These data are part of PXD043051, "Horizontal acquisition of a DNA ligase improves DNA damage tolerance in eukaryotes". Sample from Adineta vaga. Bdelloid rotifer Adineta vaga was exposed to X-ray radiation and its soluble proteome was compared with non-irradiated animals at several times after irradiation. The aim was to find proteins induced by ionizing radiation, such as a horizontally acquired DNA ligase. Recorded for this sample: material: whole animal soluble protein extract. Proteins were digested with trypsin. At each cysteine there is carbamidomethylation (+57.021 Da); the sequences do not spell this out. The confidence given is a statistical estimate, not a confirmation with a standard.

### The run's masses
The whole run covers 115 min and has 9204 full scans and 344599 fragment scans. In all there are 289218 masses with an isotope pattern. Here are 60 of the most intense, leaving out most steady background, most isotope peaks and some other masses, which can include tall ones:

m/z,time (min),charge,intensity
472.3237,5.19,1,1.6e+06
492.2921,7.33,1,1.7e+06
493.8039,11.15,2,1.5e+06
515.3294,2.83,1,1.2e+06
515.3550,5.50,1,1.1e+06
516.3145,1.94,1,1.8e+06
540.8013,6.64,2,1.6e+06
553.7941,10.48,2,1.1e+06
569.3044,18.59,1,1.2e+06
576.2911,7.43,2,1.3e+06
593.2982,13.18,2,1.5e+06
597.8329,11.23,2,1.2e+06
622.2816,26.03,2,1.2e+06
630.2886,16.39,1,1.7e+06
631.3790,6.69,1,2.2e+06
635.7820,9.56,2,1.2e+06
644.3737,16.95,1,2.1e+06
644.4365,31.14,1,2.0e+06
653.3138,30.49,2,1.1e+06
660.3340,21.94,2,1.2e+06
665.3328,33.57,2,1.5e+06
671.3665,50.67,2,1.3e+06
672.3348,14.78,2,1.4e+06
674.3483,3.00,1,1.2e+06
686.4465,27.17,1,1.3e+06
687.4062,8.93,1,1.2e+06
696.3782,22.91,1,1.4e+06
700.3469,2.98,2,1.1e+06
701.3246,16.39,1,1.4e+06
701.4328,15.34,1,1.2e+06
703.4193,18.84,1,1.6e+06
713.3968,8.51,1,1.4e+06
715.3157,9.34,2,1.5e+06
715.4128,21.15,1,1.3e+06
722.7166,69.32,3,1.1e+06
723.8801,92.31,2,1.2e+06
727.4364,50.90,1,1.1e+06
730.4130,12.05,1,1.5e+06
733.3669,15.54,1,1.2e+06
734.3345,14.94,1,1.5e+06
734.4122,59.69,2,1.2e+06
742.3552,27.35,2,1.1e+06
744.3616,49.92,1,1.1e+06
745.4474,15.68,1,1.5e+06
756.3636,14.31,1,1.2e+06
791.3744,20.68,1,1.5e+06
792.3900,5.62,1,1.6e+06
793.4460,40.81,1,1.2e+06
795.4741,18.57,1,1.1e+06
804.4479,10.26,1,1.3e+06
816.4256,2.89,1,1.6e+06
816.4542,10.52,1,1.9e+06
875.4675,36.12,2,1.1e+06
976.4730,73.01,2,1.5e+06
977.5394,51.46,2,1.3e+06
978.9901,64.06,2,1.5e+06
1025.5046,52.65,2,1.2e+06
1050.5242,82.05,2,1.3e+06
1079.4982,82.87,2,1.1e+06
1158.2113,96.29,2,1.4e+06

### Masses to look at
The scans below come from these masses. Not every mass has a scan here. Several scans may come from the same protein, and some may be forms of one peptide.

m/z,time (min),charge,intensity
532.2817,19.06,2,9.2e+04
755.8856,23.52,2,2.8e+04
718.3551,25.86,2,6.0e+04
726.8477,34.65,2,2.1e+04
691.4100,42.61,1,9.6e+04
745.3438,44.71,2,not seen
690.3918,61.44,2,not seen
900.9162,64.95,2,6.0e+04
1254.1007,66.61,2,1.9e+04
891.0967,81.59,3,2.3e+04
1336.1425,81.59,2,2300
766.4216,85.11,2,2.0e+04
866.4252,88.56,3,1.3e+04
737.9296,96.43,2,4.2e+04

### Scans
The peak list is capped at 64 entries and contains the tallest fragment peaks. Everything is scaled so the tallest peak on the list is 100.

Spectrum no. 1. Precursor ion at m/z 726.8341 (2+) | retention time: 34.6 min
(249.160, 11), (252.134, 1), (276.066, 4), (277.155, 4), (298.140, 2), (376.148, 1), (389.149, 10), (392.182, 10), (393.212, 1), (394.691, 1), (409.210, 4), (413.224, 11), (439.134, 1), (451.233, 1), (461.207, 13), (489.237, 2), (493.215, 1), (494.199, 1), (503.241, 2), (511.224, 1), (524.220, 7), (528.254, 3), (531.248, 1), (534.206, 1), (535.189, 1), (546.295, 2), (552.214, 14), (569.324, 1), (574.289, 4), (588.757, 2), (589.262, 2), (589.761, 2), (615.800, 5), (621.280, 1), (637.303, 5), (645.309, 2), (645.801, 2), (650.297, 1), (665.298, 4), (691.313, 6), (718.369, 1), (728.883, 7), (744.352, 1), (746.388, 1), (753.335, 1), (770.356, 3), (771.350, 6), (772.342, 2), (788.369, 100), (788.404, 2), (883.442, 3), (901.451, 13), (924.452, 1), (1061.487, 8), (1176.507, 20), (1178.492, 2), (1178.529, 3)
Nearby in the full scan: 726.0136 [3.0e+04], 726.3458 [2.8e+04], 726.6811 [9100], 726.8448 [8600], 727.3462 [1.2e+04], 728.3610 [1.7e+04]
Fragment ions: 413.224 (y3) | 528.254 (y4) | 691.313 (y5) | 788.369 (y6) | 394.691 (y6++) | 901.451 (y7) | 451.233 (y7++) | 1061.487 (y8) | 531.248 (y8++) | 1176.507 (y9) | 588.757 (y9++) | 645.309 (y10++) | 277.155 (b2) | 392.182 (b3) | 552.214 (b4) | 665.298 (b5) | 589.262 (b9++) | 511.224 (y4-NH3) | 770.356 (y6-H2O) | 771.350 (y6-NH3) | 883.442 (y7-H2O) | 534.206 (b4-H2O) | 744.352 (b6-H2O) | 249.160 (a2) | 524.220 (a4) | 637.303 (a5) | 276.066 (internal DC) | 376.148 (internal PYD) | 389.149 (internal IDC) | 489.237 (internal IPYD) | 589.761 (b9++ isotope)
Peptide call: YIDCIPYDHTR (confident, 99%)
From: a variant or close relative of Receptor-type tyrosine-protein phosphatase N2 (IZO911_LOCUS3425, A0A813TBM1, Adineta steineri)

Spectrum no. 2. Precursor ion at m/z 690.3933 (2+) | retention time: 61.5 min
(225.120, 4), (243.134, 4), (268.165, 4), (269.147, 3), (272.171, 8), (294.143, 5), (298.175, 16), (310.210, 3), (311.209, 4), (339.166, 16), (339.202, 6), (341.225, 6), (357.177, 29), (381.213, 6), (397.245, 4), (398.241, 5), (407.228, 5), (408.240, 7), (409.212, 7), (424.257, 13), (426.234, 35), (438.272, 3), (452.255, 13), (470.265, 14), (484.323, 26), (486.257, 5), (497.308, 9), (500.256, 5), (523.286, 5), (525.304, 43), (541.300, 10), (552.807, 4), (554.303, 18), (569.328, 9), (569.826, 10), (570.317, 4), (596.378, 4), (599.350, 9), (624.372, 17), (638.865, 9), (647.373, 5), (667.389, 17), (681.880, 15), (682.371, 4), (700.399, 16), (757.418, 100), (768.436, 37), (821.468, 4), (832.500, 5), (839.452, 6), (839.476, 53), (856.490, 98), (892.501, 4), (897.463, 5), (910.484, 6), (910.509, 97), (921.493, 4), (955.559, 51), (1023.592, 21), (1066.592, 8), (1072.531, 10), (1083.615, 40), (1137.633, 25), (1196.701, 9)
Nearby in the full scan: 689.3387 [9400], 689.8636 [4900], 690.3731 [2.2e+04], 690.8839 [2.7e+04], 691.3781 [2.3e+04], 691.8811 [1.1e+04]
Fragment ions: 554.303 (y4) | 667.389 (y5) | 768.436 (y6) | 839.476 (y7) | 910.509 (y8) | 1023.592 (y9) | 1137.633 (y10) | 569.328 (y10++) | 243.134 (b2) | 357.177 (b3) | 470.265 (b4) | 541.300 (b5) | 408.240 (y3-NH3) | 821.468 (y7-H2O) | 892.501 (y8-H2O) | 225.120 (b2-H2O) | 339.166 (b3-H2O) | 452.255 (b4-H2O) | 523.286 (b5-H2O) | 681.880 (parent-NH3++) | 569.826 (y10++ isotope)
Peptide call: EINIAATLEHIR (probable, 90%)
From: Receptor-type tyrosine-protein phosphatase N2 (IZO911_LOCUS3425, A0A813TBM1, Adineta steineri)

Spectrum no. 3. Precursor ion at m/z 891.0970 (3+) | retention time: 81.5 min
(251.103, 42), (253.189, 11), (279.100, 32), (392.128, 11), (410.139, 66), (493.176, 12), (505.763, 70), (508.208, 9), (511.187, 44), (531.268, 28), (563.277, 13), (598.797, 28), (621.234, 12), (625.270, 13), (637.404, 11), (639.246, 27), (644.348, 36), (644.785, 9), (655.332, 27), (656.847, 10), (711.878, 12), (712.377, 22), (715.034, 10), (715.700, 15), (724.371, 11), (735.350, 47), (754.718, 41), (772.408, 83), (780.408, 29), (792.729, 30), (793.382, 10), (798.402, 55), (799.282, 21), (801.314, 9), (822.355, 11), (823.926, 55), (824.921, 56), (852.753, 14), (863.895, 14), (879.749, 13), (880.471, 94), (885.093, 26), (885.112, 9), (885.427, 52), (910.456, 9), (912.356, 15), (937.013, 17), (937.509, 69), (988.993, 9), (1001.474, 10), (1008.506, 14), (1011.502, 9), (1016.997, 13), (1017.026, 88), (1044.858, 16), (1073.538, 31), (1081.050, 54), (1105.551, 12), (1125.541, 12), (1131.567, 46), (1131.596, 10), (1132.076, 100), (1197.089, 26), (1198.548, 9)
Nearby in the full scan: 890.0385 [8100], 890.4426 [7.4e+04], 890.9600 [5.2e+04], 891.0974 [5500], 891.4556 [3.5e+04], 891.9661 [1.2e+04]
Fragment ions: 531.268 (y4) | 644.348 (y5) | 772.408 (y6) | 505.763 (y8++) | 1125.541 (y9) | 563.277 (y9++) | 598.797 (y10++) | 655.332 (y11++) | 711.878 (y12++) | 780.408 (y13++) | 823.926 (y14++) | 880.471 (y15++) | 937.013 (y16++) | 1017.026 (y17++) | 1081.050 (y18++) | 1131.567 (y19++) | 754.718 (y19+++) | 1197.089 (y20++) | 798.402 (y20+++) | 852.753 (y21+++) | 279.100 (b2) | 410.139 (b3) | 511.187 (b4) | 639.246 (b5) | 799.282 (b6) | 912.356 (b7) | 625.270 (b10++) | 1008.506 (y17-NH3++) | 392.128 (b3-H2O) | 493.176 (b4-H2O) | 621.234 (b5-H2O) | 251.103 (a2) | 885.093 (parent-H2O+++) | 885.427 (parent-NH3+++) | 1132.076 (y19++ isotope)
Peptide call: DYMTQCILSHILADTHQINQNR (probable, 85%)

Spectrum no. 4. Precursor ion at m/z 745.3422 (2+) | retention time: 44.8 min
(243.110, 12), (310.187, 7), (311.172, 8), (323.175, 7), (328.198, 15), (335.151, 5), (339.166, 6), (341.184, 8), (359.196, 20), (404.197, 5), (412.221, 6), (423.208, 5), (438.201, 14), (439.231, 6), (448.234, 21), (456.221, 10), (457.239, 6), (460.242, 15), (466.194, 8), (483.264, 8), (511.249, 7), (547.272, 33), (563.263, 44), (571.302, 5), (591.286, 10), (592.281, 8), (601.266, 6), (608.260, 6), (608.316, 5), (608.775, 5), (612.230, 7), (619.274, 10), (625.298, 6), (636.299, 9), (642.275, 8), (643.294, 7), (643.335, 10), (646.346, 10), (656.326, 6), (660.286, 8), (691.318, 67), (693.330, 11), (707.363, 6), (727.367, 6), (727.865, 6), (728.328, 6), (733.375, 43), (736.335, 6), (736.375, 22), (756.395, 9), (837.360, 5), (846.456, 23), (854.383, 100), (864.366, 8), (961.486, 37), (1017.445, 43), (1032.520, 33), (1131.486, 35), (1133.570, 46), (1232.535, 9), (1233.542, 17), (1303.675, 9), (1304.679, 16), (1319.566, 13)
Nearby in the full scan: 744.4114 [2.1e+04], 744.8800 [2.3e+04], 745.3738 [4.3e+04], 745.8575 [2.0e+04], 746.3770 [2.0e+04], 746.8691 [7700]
Fragment ions: 335.151 (y2) | 448.234 (y3) | 563.263 (y4) | 691.318 (y5) | 854.383 (y6) | 1017.445 (y7) | 1131.486 (y8) | 1232.535 (y9) | 1319.566 (y10) | 660.286 (y10++) | 359.196 (b4) | 636.299 (b6) | 837.360 (y6-NH3) | 608.260 (y9-NH3++) | 341.184 (b4-H2O) | 619.274 (b6-NH3) | 736.335 (parent-H2O++) | 466.194 (internal STNY)
Peptide call: GLSTNYYQDLCR (confident, 99%)
From: Receptor-type tyrosine-protein phosphatase N2 (IZO911_LOCUS3425, A0A813TBM1, Adineta steineri)

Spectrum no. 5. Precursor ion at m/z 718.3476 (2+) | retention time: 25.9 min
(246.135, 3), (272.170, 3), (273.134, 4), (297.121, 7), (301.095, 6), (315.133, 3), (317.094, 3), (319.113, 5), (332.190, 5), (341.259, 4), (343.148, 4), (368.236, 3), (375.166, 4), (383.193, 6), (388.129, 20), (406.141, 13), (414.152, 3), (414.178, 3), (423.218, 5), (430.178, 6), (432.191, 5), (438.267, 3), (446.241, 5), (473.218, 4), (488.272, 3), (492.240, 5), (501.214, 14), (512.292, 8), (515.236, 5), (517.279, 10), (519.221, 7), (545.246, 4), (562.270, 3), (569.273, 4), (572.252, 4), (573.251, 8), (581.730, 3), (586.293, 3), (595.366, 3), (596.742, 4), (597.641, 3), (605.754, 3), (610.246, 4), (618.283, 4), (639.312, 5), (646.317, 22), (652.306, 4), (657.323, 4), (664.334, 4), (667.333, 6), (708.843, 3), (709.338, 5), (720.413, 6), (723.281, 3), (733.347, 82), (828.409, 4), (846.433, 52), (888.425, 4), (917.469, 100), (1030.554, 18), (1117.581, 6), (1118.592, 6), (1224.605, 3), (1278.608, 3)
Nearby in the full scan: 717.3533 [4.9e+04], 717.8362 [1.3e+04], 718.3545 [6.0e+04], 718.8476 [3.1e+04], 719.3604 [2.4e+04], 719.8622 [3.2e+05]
Fragment ions: 332.190 (y3) | 446.241 (y4) | 517.279 (y5) | 646.317 (y6) | 733.347 (y7) | 846.433 (y8) | 917.469 (y9) | 1030.554 (y10) | 1117.581 (y11) | 639.312 (y12++) | 319.113 (b3) | 406.141 (b4) | 519.221 (b5) | 828.409 (y8-H2O) | 301.095 (b3-H2O) | 388.129 (b4-H2O) | 501.214 (b5-H2O) | 572.252 (b6-H2O) | 709.338 (parent-H2O++) | 297.121 (internal EAN-H2O) | 315.133 (internal EAN) | 432.191 (internal CSIA) | 1118.592 (y11 isotope)
Peptide call: ASCSIALSEANANK (confident, 99%)
From: Receptor-type tyrosine-protein phosphatase N2 (IZO911_LOCUS3425, A0A813TBM1, Adineta steineri)

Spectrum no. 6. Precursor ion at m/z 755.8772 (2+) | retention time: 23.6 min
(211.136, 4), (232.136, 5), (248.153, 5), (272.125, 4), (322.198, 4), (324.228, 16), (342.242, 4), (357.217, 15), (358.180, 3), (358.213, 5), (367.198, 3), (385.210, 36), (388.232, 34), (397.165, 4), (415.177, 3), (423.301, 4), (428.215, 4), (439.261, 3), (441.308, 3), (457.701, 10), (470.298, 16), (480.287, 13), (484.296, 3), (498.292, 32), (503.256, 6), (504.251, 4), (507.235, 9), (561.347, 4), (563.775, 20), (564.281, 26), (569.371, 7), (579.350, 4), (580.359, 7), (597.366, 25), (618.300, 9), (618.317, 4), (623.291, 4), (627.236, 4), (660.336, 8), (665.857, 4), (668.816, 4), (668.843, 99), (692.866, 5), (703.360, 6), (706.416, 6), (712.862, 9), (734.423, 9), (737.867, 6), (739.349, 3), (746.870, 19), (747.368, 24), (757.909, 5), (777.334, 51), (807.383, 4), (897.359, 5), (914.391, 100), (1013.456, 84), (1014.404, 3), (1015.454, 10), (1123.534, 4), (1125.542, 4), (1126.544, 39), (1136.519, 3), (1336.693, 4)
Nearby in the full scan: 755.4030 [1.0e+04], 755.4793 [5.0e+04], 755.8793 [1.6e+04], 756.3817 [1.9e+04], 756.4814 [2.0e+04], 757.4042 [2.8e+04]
Fragment ions: 232.136 (y2) | 388.232 (y4) | 503.256 (y5) | 777.334 (y7) | 914.391 (y8) | 457.701 (y8++) | 1013.456 (y9) | 507.235 (y9++) | 1126.544 (y10) | 563.775 (y10++) | 1336.693 (y12) | 668.843 (y12++) | 272.125 (b3) | 385.210 (b4) | 498.292 (b5) | 597.366 (b6) | 734.423 (b7) | 1123.534 (b10) | 668.816 (b13++) | 897.359 (y8-NH3) | 660.336 (y12-NH3++) | 703.360 (y13-H2O++) | 367.198 (b4-H2O) | 480.287 (b5-H2O) | 579.350 (b6-H2O) | 357.217 (a4) | 470.298 (a5) | 569.371 (a6) | 746.870 (parent-H2O++) | 747.368 (parent-NH3++) | 324.228 (internal PII) | 397.165 (internal VHC) | 423.301 (internal PIIV) | 564.281 (y10++ isotope)
Peptide call: SSPIIVHCNDGVGR (confident, 99%)
From: Receptor-type tyrosine-protein phosphatase N2 (IZO911_LOCUS3425, A0A813TBM1, Adineta steineri)

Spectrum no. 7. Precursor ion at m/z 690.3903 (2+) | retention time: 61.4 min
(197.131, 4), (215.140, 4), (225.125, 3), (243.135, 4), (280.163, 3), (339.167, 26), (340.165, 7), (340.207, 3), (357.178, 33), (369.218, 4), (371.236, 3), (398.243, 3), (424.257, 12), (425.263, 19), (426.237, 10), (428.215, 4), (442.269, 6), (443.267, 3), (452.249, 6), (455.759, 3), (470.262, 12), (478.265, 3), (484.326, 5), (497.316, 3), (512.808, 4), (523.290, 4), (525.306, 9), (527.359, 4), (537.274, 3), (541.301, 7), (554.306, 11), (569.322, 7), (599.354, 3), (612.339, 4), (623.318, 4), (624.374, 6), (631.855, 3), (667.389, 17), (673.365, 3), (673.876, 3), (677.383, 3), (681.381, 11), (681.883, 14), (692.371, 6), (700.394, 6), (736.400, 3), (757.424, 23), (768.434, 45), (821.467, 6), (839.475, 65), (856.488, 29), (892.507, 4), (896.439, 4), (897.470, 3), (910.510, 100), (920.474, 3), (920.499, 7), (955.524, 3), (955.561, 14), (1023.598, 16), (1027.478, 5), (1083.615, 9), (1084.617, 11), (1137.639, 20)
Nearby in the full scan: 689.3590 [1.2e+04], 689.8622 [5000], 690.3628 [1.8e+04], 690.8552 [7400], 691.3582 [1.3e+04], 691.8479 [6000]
The same precursor as scan 2 and at about the same time. Shared peaks include that scan's y4, y5, y6, y7, y8, y9, y10 and y10++.
Fragment ions: 425.263 (y3) | 554.306 (y4) | 667.389 (y5) | 768.434 (y6) | 839.475 (y7) | 910.510 (y8) | 455.759 (y8++) | 1023.598 (y9) | 1137.639 (y10) | 569.322 (y10++) | 243.135 (b2) | 357.178 (b3) | 470.262 (b4) | 541.301 (b5) | 612.339 (b6) | 537.274 (y4-NH3) | 821.467 (y7-H2O) | 892.507 (y8-H2O) | 225.125 (b2-H2O) | 339.167 (b3-H2O) | 452.249 (b4-H2O) | 523.290 (b5-H2O) | 215.140 (a2) | 442.269 (a4) | 681.381 (parent-H2O++) | 681.883 (parent-H2O++ isotope)
Peptide call: EINIAATLEHIR (confident, 99%)
From: Receptor-type tyrosine-protein phosphatase N2 (IZO911_LOCUS3425, A0A813TBM1, Adineta steineri)

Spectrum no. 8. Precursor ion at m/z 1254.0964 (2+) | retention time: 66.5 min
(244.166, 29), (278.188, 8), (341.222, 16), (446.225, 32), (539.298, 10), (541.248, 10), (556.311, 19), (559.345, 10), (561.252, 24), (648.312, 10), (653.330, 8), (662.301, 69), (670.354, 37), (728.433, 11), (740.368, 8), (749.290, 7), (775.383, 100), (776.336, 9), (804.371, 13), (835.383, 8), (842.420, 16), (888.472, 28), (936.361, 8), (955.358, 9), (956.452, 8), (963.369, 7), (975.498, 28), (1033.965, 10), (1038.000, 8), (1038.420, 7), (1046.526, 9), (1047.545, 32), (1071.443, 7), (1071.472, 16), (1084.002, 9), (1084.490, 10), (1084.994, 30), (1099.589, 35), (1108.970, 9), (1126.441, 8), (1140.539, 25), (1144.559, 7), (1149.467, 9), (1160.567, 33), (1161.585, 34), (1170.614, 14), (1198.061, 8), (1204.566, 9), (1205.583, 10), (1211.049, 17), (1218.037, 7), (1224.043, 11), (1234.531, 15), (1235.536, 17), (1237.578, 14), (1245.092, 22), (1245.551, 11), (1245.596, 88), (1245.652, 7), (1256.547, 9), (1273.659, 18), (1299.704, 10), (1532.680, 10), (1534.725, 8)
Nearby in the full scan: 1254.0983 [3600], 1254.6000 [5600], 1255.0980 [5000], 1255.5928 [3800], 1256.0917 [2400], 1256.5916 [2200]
Fragment ions: 244.166 (y2) | 446.225 (y4) | 561.252 (y5) | 662.301 (y6) | 775.383 (y7) | 888.472 (y8) | 975.498 (y9) | 1046.526 (y10) | 1160.567 (y11) | 1273.659 (y12) | 1084.002 (y20++) | 1140.539 (y21++) | 1204.566 (y22++) | 341.222 (b3) | 556.311 (b5) | 670.354 (b6) | 956.452 (b9) | 1071.472 (b10) | 1234.531 (b11) | 1532.680 (b14) | 1534.725 (y14-NH3) | 653.330 (b6-NH3) | 1245.092 (parent-H2O++) | 1245.596 (parent-NH3++) | 1235.536 (b11 isotope)
Peptide call: VQLTNNGNDDYINASIITDSDPK (confident, 99%)
From: a variant or close relative of Receptor-type tyrosine-protein phosphatase N2 (IZO911_LOCUS3425, A0A813TBM1, Adineta steineri)

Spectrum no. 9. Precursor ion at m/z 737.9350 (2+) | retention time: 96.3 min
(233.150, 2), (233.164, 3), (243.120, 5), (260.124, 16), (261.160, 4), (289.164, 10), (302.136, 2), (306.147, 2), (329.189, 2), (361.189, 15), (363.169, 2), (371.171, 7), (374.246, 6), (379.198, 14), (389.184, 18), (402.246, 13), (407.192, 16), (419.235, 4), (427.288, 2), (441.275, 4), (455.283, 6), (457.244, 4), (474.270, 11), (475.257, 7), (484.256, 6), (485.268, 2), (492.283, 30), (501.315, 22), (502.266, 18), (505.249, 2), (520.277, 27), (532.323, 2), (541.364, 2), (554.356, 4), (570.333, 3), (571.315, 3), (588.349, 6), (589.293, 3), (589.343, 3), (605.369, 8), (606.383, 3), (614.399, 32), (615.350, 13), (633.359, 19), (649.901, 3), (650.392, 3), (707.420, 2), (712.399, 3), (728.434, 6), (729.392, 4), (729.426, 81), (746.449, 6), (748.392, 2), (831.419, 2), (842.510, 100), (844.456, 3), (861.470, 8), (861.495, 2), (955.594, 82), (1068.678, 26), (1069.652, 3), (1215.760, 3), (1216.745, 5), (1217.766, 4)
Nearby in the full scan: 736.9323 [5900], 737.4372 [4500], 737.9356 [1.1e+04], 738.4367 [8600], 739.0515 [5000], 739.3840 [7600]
Fragment ions: 289.164 (y2) | 402.246 (y3) | 501.315 (y4) | 614.399 (y5) | 729.426 (y6) | 842.510 (y7) | 955.594 (y8) | 1068.678 (y9) | 260.124 (b3) | 407.192 (b4) | 520.277 (b5) | 633.359 (b6) | 746.449 (b7) | 861.470 (b8) | 712.399 (y6-NH3) | 649.901 (y11-H2O++) | 650.392 (y11-NH3++) | 389.184 (b4-H2O) | 502.266 (b5-H2O) | 615.350 (b6-H2O) | 728.434 (b7-H2O) | 379.198 (a4) | 492.283 (a5) | 605.369 (a6) | 233.164 (internal FI-CO) | 261.160 (internal FI) | 306.147 (internal GTF) | 374.246 (internal FIL)
Peptide call: TGTFILLDIVLNR (confident, 99%)
From: Receptor-type tyrosine-protein phosphatase N2 (IZO911_LOCUS3425, A0A813TBM1, Adineta steineri)

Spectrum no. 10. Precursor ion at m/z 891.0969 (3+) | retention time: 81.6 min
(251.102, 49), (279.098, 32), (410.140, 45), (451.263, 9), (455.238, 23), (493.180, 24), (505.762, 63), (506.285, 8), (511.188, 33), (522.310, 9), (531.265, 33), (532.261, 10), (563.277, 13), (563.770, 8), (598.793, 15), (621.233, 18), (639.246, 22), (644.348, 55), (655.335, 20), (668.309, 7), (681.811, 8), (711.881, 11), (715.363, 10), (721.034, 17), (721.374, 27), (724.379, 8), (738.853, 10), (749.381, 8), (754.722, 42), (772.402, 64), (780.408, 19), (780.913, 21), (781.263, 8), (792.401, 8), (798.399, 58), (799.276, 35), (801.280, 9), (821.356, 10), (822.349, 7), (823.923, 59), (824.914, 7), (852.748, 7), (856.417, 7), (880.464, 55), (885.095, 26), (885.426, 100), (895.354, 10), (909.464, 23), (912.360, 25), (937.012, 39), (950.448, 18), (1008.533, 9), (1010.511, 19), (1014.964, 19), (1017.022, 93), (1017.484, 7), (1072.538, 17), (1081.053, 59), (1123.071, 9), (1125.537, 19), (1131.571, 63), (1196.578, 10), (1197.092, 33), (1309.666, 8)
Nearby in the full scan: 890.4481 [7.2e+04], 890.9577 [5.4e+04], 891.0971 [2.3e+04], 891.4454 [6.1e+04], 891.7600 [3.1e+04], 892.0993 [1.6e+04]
The same precursor as scan 3 and at about the same time. The peaks in common include scan 3's y15++, y16++, y17++, y18++, y19++, y19+++, y20++ and y20+++.
Fragment ions: 531.265 (y4) | 644.348 (y5) | 772.402 (y6) | 909.464 (y7) | 455.238 (y7++) | 1010.511 (y8) | 505.762 (y8++) | 1125.537 (y9) | 563.277 (y9++) | 1196.578 (y10) | 598.793 (y10++) | 1309.666 (y11) | 655.335 (y11++) | 711.881 (y12++) | 780.408 (y13++) | 823.923 (y14++) | 880.464 (y15++) | 937.012 (y16++) | 1017.022 (y17++) | 1081.053 (y18++) | 1131.571 (y19++) | 754.722 (y19+++) | 1197.092 (y20++) | 798.399 (y20+++) | 279.098 (b2) | 410.140 (b3) | 511.188 (b4) | 639.246 (b5) | 799.276 (b6) | 912.360 (b7) | 681.811 (b11++) | 950.448 (b16++) | 1072.538 (y18-NH3++) | 1123.071 (y19-NH3++) | 493.180 (b4-H2O) | 621.233 (b5-H2O) | 781.263 (b6-H2O) | 251.102 (a2) | 885.095 (parent-H2O+++) | 885.426 (parent-NH3+++) | 780.913 (y13++ isotope)
Peptide call: DYMTQCILSHILADTHQINQNR (probable, 90%)

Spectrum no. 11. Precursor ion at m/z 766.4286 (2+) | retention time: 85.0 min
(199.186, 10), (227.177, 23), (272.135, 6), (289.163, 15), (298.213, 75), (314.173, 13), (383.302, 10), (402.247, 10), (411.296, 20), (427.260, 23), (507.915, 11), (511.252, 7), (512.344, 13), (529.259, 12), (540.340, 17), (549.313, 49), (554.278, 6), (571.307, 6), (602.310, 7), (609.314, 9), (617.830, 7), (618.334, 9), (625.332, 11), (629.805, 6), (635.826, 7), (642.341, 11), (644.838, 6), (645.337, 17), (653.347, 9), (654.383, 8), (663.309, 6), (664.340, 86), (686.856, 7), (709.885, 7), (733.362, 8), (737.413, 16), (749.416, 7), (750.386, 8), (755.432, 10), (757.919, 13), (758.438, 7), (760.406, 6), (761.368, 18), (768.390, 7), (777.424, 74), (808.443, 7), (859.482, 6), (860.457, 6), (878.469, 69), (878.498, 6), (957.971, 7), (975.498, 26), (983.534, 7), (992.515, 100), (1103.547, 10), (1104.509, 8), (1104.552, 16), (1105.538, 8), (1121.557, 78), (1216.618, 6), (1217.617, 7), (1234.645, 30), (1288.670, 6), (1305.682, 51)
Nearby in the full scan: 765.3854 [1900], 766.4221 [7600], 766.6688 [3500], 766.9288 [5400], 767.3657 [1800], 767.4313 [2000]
Fragment ions: 289.163 (y2) | 402.247 (y3) | 549.313 (y4) | 664.340 (y5) | 777.424 (y6) | 878.469 (y7) | 992.515 (y8) | 1121.557 (y9) | 1234.645 (y10) | 617.830 (y10++) | 1305.682 (y11) | 653.347 (y11++) | 709.885 (y12++) | 227.177 (b2) | 298.213 (b3) | 411.296 (b4) | 540.340 (b5) | 654.383 (b6) | 755.432 (b7) | 983.534 (b9) | 272.135 (y2-NH3) | 760.406 (y6-NH3) | 860.457 (y7-H2O) | 975.498 (y8-NH3) | 1103.547 (y9-H2O) | 1104.552 (y9-NH3) | 1216.618 (y10-H2O) | 1217.617 (y10-NH3) | 609.314 (y10-NH3++) | 1288.670 (y11-NH3) | 644.838 (y11-NH3++) | 737.413 (b7-H2O) | 383.302 (a4) | 512.344 (a5) | 757.919 (parent-NH3++) | 314.173 (internal ALE) | 618.334 (y10++ isotope)
Peptide call: LIALENTLDFLNR (confident, 99%)
From: Receptor-type tyrosine-protein phosphatase N2 (IZO911_LOCUS3425, A0A813TBM1, Adineta steineri)

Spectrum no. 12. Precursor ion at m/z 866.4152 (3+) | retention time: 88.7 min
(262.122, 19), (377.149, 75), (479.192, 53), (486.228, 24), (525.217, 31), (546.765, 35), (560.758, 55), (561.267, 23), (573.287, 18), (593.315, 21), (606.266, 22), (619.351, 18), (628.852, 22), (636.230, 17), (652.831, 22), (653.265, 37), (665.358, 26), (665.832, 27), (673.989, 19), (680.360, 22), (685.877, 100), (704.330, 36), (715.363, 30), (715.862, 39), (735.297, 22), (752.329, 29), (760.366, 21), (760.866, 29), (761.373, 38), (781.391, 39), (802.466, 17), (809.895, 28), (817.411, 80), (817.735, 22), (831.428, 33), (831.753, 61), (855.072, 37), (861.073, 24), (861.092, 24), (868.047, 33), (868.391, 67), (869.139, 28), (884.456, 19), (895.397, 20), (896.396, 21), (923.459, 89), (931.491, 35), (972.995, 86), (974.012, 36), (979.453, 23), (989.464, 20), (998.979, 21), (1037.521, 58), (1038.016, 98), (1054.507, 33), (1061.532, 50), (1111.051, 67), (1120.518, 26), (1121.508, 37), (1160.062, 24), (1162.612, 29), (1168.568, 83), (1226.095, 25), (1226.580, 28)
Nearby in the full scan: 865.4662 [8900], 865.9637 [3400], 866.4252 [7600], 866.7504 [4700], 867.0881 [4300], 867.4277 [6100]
Fragment ions: 665.358 (y5) | 760.366 (y12++) | 809.895 (y13++) | 923.459 (y15++) | 972.995 (y16++) | 1037.521 (y17++) | 1111.051 (y18++) | 1168.568 (y19++) | 262.122 (b2) | 377.149 (b3) | 653.265 (b5) | 752.329 (b6) | 979.453 (b8) | 1160.062 (y19-NH3++) | 636.230 (b5-NH3) | 735.297 (b6-NH3) | 760.866 (y12++ isotope) | 761.373 (y12++ 2nd isotope) | 1038.016 (y17++ isotope)
Peptide call: FNDFEVNLVSEHIWSDDYLVR (probable, 90%)
From: Receptor-type tyrosine-protein phosphatase N2 (IZO911_LOCUS3425, A0A813TBM1, Adineta steineri)

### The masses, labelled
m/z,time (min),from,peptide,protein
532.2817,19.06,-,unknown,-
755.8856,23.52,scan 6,SSPIIVHCNDGVGR,Receptor-type tyrosine-protein phosphatase N2 (A0A813TBM1)
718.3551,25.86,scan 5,ASCSIALSEANANK,Receptor-type tyrosine-protein phosphatase N2 (A0A813TBM1)
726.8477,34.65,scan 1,YIDCIPYDHTR,a variant or close relative of Receptor-type tyrosine-protein phosphatase N2 (A0A813TBM1)
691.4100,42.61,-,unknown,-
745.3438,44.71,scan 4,GLSTNYYQDLCR,Receptor-type tyrosine-protein phosphatase N2 (A0A813TBM1)
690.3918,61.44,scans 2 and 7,EINIAATLEHIR,Receptor-type tyrosine-protein phosphatase N2 (A0A813TBM1)
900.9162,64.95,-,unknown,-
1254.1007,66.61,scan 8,VQLTNNGNDDYINASIITDSDPK,a variant or close relative of Receptor-type tyrosine-protein phosphatase N2 (A0A813TBM1)
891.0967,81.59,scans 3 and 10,DYMTQCILSHILADTHQINQNR,-
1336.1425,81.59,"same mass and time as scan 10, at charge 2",DYMTQCILSHILADTHQINQNR,-
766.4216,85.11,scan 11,LIALENTLDFLNR,Receptor-type tyrosine-protein phosphatase N2 (A0A813TBM1)
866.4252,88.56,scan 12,FNDFEVNLVSEHIWSDDYLVR,Receptor-type tyrosine-protein phosphatase N2 (A0A813TBM1)
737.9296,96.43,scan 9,TGTFILLDIVLNR,Receptor-type tyrosine-protein phosphatase N2 (A0A813TBM1)

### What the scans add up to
- Scans 1, 2, 4, 5, 6, 7, 8, 9, 11 and 12: 9 peptides of Receptor-type tyrosine-protein phosphatase N2 (IZO911_LOCUS3425, A0A813TBM1, Adineta steineri) or of its close relatives.